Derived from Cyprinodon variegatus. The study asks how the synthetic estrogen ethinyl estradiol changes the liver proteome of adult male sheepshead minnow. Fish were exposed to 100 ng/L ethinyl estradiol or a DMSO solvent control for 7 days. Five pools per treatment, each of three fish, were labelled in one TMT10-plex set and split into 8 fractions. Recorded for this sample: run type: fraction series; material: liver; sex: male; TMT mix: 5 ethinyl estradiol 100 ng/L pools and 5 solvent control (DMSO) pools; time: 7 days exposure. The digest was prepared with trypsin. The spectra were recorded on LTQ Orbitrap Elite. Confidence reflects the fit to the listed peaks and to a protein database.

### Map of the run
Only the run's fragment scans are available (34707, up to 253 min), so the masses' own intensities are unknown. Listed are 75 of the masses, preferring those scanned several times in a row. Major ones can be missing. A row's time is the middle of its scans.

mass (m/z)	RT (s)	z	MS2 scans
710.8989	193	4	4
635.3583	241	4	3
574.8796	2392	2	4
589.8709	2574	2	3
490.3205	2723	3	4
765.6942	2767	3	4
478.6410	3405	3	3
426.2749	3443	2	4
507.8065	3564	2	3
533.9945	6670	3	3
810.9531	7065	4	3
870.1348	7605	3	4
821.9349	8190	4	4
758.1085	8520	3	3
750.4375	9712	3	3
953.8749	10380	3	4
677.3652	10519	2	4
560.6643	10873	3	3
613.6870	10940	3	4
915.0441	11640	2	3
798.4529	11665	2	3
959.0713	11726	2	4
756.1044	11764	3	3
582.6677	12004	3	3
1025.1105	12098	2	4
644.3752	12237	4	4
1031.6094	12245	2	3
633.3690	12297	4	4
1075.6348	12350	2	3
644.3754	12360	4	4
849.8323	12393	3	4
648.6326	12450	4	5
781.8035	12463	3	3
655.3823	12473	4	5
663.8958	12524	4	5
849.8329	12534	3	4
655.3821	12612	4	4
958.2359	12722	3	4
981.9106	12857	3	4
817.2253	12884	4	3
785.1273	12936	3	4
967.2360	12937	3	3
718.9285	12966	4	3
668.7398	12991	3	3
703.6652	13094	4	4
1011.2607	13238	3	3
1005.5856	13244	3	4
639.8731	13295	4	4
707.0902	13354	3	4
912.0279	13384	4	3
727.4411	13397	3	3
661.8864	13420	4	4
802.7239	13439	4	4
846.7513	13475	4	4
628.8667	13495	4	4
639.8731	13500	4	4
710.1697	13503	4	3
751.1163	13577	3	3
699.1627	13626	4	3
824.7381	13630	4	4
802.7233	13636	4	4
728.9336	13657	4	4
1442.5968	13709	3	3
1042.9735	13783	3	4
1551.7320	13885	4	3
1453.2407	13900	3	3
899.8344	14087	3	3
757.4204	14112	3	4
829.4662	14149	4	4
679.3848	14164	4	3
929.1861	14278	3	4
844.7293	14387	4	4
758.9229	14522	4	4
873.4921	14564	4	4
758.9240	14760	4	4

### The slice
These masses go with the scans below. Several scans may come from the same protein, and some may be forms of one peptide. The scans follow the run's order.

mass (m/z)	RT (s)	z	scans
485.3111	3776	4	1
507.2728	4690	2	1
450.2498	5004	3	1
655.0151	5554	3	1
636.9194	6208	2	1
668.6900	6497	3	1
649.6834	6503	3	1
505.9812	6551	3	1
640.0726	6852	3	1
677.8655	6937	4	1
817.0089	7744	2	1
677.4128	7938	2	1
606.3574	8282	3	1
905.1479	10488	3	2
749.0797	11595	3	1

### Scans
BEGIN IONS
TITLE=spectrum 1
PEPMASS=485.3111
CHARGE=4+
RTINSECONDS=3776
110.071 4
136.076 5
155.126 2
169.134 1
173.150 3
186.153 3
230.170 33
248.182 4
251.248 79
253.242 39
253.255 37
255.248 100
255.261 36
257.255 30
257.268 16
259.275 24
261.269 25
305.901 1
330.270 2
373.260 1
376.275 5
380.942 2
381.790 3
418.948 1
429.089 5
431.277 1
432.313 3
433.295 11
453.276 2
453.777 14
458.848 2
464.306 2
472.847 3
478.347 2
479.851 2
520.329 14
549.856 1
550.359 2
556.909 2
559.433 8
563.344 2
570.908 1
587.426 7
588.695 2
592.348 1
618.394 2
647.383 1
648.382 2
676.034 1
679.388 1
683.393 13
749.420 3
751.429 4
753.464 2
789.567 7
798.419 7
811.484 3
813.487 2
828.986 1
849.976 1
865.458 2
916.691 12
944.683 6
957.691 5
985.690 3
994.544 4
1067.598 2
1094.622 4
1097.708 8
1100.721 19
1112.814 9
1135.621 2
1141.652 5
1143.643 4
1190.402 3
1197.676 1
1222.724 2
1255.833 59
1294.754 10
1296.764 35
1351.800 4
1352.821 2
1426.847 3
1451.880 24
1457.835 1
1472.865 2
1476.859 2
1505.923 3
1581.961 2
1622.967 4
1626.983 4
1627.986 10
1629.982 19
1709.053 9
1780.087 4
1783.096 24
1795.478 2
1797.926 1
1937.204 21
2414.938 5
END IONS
Peptide: [+229.1629]-K[+229.1629]K[+229.1629]PVDYSGK[+229.1629] [0.99]
Peak assignments: imm Y (136.08); cleaved tag (230.17); y1 (376.28); b4+++ (380.94); y2 (433.30); b2++ (472.85); y3 (520.33); a1 (559.43); b4++ (570.91); b1 (587.43); y4 (683.39); b7++ (753.46); y5 (798.42); a2 (916.69); b2 (944.68); y7 (994.54); b5 (1255.83); y8 (1351.80); b7 (1505.92)

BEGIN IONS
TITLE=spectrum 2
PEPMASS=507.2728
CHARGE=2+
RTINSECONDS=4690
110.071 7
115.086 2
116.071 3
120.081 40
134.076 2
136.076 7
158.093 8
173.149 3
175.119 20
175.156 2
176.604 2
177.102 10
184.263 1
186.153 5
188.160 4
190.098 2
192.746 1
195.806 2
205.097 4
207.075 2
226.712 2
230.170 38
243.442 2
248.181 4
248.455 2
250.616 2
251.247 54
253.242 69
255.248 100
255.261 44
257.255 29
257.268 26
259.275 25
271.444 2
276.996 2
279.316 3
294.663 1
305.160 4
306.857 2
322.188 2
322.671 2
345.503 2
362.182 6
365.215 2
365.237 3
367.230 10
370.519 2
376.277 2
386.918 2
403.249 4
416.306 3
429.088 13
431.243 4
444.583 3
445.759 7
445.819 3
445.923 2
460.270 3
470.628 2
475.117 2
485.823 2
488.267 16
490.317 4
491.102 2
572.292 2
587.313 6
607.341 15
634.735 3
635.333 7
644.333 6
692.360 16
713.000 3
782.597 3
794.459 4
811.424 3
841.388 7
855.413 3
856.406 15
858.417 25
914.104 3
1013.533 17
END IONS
Peptide: [+229.1629]-GGSGFGFR [0.70]
Peak assignments: imm F (120.08); y1-NH3 (158.09); y1 (175.12); cleaved tag (230.17); y2-NH3 (305.16); y2 (322.19); y3-NH3 (362.18); a3 (403.25); b3 (431.24); a4 (460.27); b4 (488.27); a5 (607.34); b5 (635.33); b6 (692.36); parent (1013.53)

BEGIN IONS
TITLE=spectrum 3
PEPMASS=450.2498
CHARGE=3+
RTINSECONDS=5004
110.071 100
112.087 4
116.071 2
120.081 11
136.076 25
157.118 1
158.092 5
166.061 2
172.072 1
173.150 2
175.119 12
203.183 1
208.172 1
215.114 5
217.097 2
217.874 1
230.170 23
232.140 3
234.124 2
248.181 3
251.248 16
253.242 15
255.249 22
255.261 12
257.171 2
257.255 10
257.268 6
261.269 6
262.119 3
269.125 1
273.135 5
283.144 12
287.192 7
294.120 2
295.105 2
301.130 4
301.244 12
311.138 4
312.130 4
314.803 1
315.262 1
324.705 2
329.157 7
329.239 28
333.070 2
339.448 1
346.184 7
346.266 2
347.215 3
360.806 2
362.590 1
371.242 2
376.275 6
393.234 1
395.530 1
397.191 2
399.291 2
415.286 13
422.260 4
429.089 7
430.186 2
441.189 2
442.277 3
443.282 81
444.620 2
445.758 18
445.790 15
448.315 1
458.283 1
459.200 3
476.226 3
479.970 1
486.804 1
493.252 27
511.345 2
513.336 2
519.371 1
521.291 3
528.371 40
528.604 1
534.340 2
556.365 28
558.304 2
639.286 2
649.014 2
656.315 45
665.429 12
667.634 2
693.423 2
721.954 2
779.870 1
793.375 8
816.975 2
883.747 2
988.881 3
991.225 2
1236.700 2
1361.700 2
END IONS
Peptide: [+229.1629]-VNLHYFNGR [0.99]
Peak assignments: imm H (110.07); imm R-NH3 (112.09); imm F (120.08); imm Y (136.08); y1-NH3 (158.09); internal NG (172.07); y1 (175.12); y2-NH3 (215.11); cleaved tag (230.17); y2 (232.14); internal FN-CO (234.12); internal FN (262.12); internal HY-CO (273.14); internal YF-CO (283.14); internal HY (301.13); a1 (301.24); internal YF (311.14); y3-NH3 (329.16); b1 (329.24); y3 (346.18); b4++ (347.22); y6++ (397.19); a2 (415.29); b2 (443.28); y4-NH3 (476.23); y4 (493.25); a3 (528.37); b3 (556.37); y5-NH3 (639.29); y5 (656.32); a4 (665.43); b4 (693.42); y6 (793.38)

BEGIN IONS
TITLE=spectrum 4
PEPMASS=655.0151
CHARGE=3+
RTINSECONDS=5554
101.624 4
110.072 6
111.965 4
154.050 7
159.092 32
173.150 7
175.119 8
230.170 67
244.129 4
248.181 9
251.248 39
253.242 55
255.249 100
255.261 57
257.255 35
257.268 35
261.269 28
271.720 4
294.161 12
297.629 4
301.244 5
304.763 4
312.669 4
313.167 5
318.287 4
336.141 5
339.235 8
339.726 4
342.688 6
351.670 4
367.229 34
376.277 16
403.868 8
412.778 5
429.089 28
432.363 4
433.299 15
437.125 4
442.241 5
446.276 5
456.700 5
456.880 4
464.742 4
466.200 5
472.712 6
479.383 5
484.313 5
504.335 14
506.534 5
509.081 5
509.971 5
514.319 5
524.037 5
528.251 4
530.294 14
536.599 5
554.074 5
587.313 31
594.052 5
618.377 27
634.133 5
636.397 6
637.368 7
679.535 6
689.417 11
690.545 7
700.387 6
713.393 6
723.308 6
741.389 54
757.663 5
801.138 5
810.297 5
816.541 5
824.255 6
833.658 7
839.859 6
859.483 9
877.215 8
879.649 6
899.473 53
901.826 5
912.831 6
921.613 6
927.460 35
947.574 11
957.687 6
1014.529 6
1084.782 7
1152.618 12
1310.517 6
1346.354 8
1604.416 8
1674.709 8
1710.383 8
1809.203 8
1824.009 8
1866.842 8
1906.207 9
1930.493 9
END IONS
Peptide: [+229.1629]-HYGPGWLSM[+15.9949]ANAGK[+229.1629] [0.99]
Peak assignments: imm H (110.07); imm W (159.09); cleaved tag (230.17); b3++ (294.16); a1 (339.24); b4++ (342.69); b1 (367.23); y1 (376.28); y2 (433.30); y3 (504.34); b2 (530.29); b3 (587.31); y4 (618.38); y5 (689.42); a5 (713.39); b5 (741.39); y7-CH4SO (859.48); a6 (899.47); b6 (927.46)

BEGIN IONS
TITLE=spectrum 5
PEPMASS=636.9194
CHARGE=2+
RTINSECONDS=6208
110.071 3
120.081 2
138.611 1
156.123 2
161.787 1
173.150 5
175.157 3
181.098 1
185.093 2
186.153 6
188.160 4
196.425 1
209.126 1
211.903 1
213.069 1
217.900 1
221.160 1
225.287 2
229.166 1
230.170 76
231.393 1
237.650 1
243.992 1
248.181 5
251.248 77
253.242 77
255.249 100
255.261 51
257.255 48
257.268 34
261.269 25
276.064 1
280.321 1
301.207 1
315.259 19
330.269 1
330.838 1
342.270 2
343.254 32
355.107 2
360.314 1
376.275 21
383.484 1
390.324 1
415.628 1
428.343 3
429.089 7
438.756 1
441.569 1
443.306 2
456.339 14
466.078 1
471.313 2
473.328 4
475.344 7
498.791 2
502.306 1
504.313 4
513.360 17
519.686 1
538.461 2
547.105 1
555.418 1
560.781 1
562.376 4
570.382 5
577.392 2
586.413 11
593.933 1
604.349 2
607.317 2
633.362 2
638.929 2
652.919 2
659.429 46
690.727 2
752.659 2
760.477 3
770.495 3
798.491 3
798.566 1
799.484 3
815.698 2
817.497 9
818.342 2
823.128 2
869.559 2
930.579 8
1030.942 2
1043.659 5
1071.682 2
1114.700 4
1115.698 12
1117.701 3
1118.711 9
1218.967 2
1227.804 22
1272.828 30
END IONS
Peptide: [+229.1629]-LLGTPSVK[+229.1629] [0.99]
Peak assignments: cleaved tag (230.17); a1 (315.26); b1 (343.25); y1 (376.28); a2 (428.34); b2 (456.34); y2 (475.34); b3 (513.36); y3 (562.38); y4 (659.43); y5 (760.48); a6 (770.50); b6 (798.49); y6-H2O (799.48); y6 (817.50); y7 (930.58); parent (1272.83)

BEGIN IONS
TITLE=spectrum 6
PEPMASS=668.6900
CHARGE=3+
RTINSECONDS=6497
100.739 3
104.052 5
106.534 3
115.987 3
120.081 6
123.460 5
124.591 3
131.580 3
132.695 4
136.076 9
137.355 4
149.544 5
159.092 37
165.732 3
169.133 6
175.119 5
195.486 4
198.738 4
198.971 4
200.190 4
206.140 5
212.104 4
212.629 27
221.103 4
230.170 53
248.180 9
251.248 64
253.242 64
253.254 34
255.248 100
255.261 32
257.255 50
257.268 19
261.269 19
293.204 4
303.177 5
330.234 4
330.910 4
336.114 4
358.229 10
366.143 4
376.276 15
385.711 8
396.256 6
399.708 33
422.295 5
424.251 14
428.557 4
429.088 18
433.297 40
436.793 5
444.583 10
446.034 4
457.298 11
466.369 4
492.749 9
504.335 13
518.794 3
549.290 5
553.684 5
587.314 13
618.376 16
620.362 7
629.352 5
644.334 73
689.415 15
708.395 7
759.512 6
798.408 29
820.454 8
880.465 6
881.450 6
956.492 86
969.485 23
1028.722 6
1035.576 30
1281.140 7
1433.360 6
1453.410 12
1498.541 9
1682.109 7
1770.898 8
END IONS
Relative to scan 4, the neutral mass is about 41.02 Da heavier. Shared peaks include scan 4's y1, y2, y3, y4 and y5.
Peptide: [+229.1629]-H[+57.0215]YGPGWLSMANAGK[+229.1629] [0.90]
Peak assignments: imm M (104.05); imm Y (136.08); imm W (159.09); internal GPG (212.10); b1++ (212.63); cleaved tag (230.17); y1 (376.28); a1 (396.26); b5++ (399.71); b1 (424.25); y2 (433.30); b6++ (492.75); y3 (504.34); b7++ (549.29); b2 (587.31); y4 (618.38); b3 (644.33); y5 (689.42); b5 (798.41); y6 (820.45)

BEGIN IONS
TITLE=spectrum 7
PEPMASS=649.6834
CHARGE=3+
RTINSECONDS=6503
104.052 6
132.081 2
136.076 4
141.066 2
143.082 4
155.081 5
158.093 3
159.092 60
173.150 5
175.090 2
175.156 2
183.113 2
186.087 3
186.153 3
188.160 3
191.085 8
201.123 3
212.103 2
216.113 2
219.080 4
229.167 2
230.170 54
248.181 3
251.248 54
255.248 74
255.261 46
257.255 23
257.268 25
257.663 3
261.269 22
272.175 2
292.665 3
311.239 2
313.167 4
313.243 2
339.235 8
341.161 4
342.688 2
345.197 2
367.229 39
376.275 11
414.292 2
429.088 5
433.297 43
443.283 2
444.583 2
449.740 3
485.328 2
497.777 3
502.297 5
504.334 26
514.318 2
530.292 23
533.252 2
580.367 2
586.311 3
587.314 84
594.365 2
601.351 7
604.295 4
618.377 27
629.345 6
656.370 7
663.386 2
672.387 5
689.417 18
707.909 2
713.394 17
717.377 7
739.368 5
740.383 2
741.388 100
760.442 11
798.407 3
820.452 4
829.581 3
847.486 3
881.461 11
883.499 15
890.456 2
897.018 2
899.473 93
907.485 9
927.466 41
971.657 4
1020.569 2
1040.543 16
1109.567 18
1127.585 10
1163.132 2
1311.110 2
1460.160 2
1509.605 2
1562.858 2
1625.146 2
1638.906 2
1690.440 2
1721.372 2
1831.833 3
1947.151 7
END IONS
Against scan 6, this peptide measures about 57.02 Da lighter. Recurring here: scan 6's y1, y2, y3, y4, y5 and y6. Shifted by that mass: that scan's b1 to 367.23, b2 to 530.29, b3 to 587.31, b5 to 741.39.
Peptide: [+229.1629]-HYGPGWLSMANAGK[+229.1629] [0.99]
Peak assignments: imm M (104.05); imm Y (136.08); internal GP (155.08); internal AN-CO (158.09); imm W (159.09); internal LS-H2O (183.11); internal AN (186.09); internal SM-CO (191.09); internal LS (201.12); internal GPG (212.10); internal SM (219.08); cleaved tag (230.17); a1 (339.24); internal PGW (341.16); b4++ (342.69); b1 (367.23); y1 (376.28); y2 (433.30); a2 (502.30); y3 (504.33); b2 (530.29); b3 (587.31); y4-NH3 (601.35); y4 (618.38); y5-NH3 (672.39); y5 (689.42); a5 (713.39); b5 (741.39); y6 (820.45); y7-NH3 (890.46); a6 (899.47); y7 (907.49); b6 (927.47); y8 (1020.57); b7 (1040.54); b8-H2O (1109.57); b8 (1127.59)

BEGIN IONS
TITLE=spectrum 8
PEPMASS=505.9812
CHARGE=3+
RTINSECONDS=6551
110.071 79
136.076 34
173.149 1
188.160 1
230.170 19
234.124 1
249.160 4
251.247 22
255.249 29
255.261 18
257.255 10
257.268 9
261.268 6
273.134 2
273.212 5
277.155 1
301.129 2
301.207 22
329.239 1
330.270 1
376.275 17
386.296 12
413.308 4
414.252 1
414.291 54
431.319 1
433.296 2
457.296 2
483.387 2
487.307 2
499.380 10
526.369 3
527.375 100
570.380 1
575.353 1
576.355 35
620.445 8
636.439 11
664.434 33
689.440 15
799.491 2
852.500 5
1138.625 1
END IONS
Peptide: [+229.1629]-AILHYIAEK[+229.1629] [0.99]
Peak assignments: imm H (110.07); imm Y (136.08); cleaved tag (230.17); internal YI-CO (249.16); internal HY-CO (273.13); a1 (273.21); internal YI (277.16); internal HY (301.13); b1 (301.21); y1 (376.28); a2 (386.30); b5++ (414.25); b2 (414.29); y2-H2O (487.31); a3 (499.38); b3 (527.38); y3 (576.36); a4 (636.44); b4 (664.43); y4 (689.44); y5 (852.50)

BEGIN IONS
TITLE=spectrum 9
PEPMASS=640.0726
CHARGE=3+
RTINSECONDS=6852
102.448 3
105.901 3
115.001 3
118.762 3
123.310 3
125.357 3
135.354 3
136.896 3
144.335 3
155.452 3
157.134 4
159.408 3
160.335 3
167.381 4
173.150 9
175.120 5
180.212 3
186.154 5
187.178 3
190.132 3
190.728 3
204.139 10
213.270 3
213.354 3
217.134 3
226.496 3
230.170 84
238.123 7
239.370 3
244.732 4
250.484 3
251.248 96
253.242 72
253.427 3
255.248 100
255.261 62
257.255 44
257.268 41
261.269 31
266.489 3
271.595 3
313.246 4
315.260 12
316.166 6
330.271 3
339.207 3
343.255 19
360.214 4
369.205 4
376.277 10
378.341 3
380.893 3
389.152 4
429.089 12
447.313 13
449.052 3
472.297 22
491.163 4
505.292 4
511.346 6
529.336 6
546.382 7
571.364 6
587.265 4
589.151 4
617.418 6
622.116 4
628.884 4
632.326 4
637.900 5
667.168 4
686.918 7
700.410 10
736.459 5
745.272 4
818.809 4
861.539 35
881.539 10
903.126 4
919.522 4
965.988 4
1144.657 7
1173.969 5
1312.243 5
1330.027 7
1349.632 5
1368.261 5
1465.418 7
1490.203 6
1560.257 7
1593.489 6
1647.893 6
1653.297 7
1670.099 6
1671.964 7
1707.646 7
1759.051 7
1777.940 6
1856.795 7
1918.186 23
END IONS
Peptide: [+229.1629]-IEVEK[+229.1629]PFAVAK[+229.1629] [0.90]
Peak assignments: cleaved tag (230.17); a1 (315.26); b1 (343.26); y1 (376.28); y2 (447.31); b2 (472.30); b5++ (529.34); y3 (546.38); b3 (571.36); y4 (617.42); b8++ (686.92); b4 (700.41); b9++ (736.46); y6 (861.54)

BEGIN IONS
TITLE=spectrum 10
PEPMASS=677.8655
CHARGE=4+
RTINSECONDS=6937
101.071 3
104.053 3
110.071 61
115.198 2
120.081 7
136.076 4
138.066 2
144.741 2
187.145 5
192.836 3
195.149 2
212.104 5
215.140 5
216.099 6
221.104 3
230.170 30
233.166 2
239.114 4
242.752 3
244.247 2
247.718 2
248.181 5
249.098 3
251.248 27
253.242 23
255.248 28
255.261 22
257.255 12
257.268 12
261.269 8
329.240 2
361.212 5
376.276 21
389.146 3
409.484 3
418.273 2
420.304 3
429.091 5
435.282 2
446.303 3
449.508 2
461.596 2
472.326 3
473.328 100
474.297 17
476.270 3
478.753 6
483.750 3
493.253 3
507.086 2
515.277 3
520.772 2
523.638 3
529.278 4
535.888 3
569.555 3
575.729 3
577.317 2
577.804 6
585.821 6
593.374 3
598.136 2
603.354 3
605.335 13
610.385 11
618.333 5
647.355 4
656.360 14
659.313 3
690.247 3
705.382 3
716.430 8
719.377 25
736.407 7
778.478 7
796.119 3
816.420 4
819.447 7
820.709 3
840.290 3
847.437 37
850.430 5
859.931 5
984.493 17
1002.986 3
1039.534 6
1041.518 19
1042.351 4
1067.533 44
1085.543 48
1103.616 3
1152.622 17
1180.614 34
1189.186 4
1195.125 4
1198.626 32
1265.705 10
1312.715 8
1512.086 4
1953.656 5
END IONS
Peptide: [+229.1629]-MLMNQHTLIFDGSVNPAHPK[+229.1629] [0.99]
Peak assignments: imm Q (101.07); imm M (104.05); imm H (110.07); imm F (120.08); internal TL-CO (187.15); internal NP (212.10); internal TL (215.14); internal HT-H2O (221.10); cleaved tag (230.17); internal HT (239.11); b1 (361.21); y1 (376.28); a2 (446.30); y2 (473.33); b2 (474.30); b6-H2O++ (483.75); b3 (605.34); y3 (610.39); b9-H2O++ (647.36); b9++ (656.36); b4 (719.38); y5 (778.48); a5 (819.45); b5 (847.44); b13-H2O++ (850.43); b6 (984.49); b17-NH3++ (1041.52); b7-H2O (1067.53); b7 (1085.54); b8-H2O (1180.61); b8 (1198.63)

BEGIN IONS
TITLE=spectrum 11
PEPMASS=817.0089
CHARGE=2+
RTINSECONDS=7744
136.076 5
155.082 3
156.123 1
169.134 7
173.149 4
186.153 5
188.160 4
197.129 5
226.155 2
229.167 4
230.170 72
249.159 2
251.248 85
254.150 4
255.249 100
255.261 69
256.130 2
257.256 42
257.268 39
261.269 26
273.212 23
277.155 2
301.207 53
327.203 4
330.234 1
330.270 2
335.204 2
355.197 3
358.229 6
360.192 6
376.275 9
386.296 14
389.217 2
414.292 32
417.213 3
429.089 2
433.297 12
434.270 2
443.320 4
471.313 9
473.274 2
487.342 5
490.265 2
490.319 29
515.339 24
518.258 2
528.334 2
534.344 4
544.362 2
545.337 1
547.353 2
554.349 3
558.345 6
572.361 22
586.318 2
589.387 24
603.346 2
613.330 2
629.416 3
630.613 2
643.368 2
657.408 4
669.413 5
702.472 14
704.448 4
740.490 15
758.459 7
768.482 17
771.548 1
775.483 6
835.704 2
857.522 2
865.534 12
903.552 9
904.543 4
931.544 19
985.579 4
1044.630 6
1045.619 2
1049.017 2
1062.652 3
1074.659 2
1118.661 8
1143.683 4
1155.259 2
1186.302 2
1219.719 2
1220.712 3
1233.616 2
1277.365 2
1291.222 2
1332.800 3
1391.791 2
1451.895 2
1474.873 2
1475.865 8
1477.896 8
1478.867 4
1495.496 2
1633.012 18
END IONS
Peptide: [+229.1629]-ALTGPVYLVGGK[+229.1629] [0.99]
Peak assignments: imm Y (136.08); cleaved tag (230.17); internal GPV (254.15); internal TGP (256.13); a1 (273.21); b1 (301.21); internal LVGG (327.20); internal TGPV (355.20); internal PVY (360.19); y1 (376.28); a2 (386.30); b2 (414.29); internal GPVY (417.21); y2 (433.30); internal PVYL (473.27); a3 (487.34); y3 (490.32); b3 (515.34); a4 (544.36); b4-H2O (554.35); b4 (572.36); y4 (589.39); b5 (669.41); y5 (702.47); a6 (740.49); b6 (768.48); y6 (865.53); a7 (903.55); b7 (931.54); b8 (1044.63); y10 (1219.72); y10 isotope (1220.71); y11 (1332.80); parent (1633.01)
Likely co-fragmented peptide: [+229.1629]-AGISVTVAGLTGK[+229.1629]/2 at m/z 816.51, with b2 (358.23); b3 (471.31); y3 (534.34); b4 (558.35); b5 (657.41); y5 (704.45); b6 (758.46); y6 (775.48)

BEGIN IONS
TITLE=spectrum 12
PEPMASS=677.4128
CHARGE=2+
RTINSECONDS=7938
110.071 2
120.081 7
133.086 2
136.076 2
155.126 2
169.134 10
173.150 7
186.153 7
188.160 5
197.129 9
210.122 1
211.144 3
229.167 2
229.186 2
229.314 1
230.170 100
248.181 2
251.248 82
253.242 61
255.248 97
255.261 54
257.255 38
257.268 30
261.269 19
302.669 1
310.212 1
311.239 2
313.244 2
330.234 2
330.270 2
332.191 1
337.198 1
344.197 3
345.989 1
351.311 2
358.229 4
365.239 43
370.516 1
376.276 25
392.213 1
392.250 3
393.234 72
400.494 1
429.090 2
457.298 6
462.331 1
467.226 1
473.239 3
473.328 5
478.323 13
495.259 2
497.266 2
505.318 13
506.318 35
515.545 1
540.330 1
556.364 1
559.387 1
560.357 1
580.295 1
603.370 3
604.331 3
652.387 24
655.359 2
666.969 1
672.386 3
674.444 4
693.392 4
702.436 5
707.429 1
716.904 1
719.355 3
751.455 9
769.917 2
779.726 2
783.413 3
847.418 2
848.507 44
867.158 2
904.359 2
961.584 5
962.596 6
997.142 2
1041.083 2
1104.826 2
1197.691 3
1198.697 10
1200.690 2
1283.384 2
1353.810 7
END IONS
Peptide: [+229.1629]-YLPVFEK[+229.1629] [0.99]
Peak assignments: imm F (120.08); imm Y (136.08); cleaved tag (230.17); internal LPV (310.21); internal PVF (344.20); a1 (365.24); y1 (376.28); b1 (393.23); internal PVFE (473.24); a2 (478.32); y2 (505.32); b2 (506.32); b3 (603.37); y3 (652.39); a4 (674.44); b4 (702.44); y4 (751.46); y5 (848.51); y6 (961.58); parent (1353.81)

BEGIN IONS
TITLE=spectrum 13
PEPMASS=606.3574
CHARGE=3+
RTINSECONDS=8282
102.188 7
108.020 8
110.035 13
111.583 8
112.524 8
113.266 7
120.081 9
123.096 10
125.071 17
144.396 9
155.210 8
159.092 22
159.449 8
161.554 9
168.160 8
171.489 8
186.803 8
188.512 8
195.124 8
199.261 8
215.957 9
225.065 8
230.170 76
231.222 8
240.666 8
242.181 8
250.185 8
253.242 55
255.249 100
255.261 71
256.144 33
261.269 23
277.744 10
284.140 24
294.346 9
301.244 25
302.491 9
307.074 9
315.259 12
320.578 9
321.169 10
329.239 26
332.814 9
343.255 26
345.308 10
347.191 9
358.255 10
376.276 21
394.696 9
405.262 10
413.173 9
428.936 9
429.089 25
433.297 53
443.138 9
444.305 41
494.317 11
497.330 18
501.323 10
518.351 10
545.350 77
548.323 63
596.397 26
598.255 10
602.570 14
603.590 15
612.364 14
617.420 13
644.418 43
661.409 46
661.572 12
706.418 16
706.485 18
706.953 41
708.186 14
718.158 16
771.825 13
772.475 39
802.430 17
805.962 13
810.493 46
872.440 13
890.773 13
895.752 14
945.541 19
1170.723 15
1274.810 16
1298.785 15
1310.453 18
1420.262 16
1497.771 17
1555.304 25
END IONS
Peptide: [+229.1629]-ITTVQTPWLDGK[+229.1629] [0.99]
Peak assignments: imm W (159.09); cleaved tag (230.17); a1 (315.26); b1 (343.26); y1 (376.28); y2 (433.30); b2 (444.31); b3 (545.35); y3 (548.32); b4 (644.42); y4 (661.41); b5 (772.48)

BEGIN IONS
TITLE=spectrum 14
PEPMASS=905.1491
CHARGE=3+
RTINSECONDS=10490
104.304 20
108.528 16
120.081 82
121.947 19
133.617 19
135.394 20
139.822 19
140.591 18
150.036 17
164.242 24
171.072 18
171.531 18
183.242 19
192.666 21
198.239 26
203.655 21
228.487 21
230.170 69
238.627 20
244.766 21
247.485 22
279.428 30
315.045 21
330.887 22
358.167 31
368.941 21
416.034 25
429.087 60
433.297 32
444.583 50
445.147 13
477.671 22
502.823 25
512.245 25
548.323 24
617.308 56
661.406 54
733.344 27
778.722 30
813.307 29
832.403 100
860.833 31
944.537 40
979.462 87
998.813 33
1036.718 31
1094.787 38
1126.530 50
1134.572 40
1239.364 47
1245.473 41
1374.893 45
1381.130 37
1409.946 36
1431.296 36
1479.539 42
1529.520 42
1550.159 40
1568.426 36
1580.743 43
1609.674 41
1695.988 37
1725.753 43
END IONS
Against scan 13, the neutral mass is about 896.38 Da heavier. Recurring here: scan 13's y2, y3 and y4.
Peptide: [+229.1629]-DTNGSQFFITTVQTPWLDGK[+229.1629] [0.90]
Peak assignments: imm F (120.08); cleaved tag (230.17); y2 (433.30); internal PWLD (512.25); y3 (548.32); b4 (617.31); y4 (661.41); b6 (832.40); y6 (944.54); b7 (979.46); b8 (1126.53)

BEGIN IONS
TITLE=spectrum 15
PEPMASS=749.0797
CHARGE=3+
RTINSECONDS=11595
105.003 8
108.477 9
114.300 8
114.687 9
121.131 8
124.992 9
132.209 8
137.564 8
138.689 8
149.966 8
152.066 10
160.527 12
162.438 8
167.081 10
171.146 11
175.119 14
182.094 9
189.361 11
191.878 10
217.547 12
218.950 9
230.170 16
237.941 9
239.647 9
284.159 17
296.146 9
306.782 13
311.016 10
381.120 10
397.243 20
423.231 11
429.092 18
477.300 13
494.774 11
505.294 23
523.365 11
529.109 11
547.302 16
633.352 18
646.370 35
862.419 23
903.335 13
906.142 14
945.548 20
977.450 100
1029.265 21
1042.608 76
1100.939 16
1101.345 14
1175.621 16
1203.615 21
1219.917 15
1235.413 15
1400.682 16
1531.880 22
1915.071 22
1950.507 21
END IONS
Peptide: [+229.1629]-FGAQNDDLLPSVLVLMQR [0.99]
Peak assignments: y1 (175.12); cleaved tag (230.17); internal PSV (284.16); internal LPSV (397.24); a3 (477.30); b3 (505.29); y4 (547.30); b4 (633.35); y5 (646.37); b6 (862.42); y8 (945.55); b7 (977.45); y9 (1042.61); a9 (1175.62); b9 (1203.62)

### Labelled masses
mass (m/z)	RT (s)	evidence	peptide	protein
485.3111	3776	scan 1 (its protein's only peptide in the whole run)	[+229.1629]-K[+229.1629]K[+229.1629]PVDYSGK[+229.1629]	Protein disulfide-isomerase (A0A3Q2FYL2) (rests on one peptide)
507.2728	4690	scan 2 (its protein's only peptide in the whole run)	[+229.1629]-GGSGFGFR (uncertain)	Eukaryotic translation initiation factor 4H (A0A3Q2GQT0), if the peptide is right (rests on one peptide)
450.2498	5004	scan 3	[+229.1629]-VNLHYFNGR	Glutathione S-transferase (A0A3Q2GP25)
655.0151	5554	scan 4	[+229.1629]-HYGPGWLSM[+15.9949]ANAGK[+229.1629]	Peptidyl-prolyl cis-trans isomerase (A0A3Q2C785)
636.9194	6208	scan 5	[+229.1629]-LLGTPSVK[+229.1629]	Protein-serine/threonine kinase (A0A3Q2E9Q5)
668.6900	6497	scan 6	[+229.1629]-H[+57.0215]YGPGWLSMANAGK[+229.1629]	Peptidyl-prolyl cis-trans isomerase (A0A3Q2C785)
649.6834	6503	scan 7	[+229.1629]-HYGPGWLSMANAGK[+229.1629]	Peptidyl-prolyl cis-trans isomerase (A0A3Q2C785)
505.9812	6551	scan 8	[+229.1629]-AILHYIAEK[+229.1629]	Glutathione S-transferase (A0A3Q2GP25)
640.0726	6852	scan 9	[+229.1629]-IEVEK[+229.1629]PFAVAK[+229.1629]	Peptidyl-prolyl cis-trans isomerase (A0A3Q2C785)
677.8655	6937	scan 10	[+229.1629]-MLMNQHTLIFDGSVNPAHPK[+229.1629]	Protein-serine/threonine kinase (A0A3Q2E9Q5)
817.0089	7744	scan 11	[+229.1629]-ALTGPVYLVGGK[+229.1629]	Glutathione S-transferase (A0A3Q2GP25)
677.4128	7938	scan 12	[+229.1629]-YLPVFEK[+229.1629]	Glutathione S-transferase (A0A3Q2GP25)
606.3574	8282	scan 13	[+229.1629]-ITTVQTPWLDGK[+229.1629]	Peptidyl-prolyl cis-trans isomerase (A0A3Q2C785)
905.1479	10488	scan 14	[+229.1629]-DTNGSQFFITTVQTPWLDGK[+229.1629]	Peptidyl-prolyl cis-trans isomerase (A0A3Q2C785)
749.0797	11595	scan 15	[+229.1629]-FGAQNDDLLPSVLVLMQR	Coatomer subunit gamma (A0A3Q2E3N3)

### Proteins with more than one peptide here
- Scans 3, 8, 11 and 12: 4 peptides of Glutathione S-transferase (A0A3Q2GP25). These scans cover residues 5-13, 70-78 and 130-148 of its 222 residues.
- Scans 4, 6, 7, 9, 13 and 14: 4 peptides of Peptidyl-prolyl cis-trans isomerase (A0A3Q2C785). These scans cover residues 132-165 and 205-215 of its 216 residues.
- Scans 5 and 10: 2 peptides of Protein-serine/threonine kinase (A0A3Q2E9Q5). These scans cover residues 75-82 and 167-186 of its 410 residues.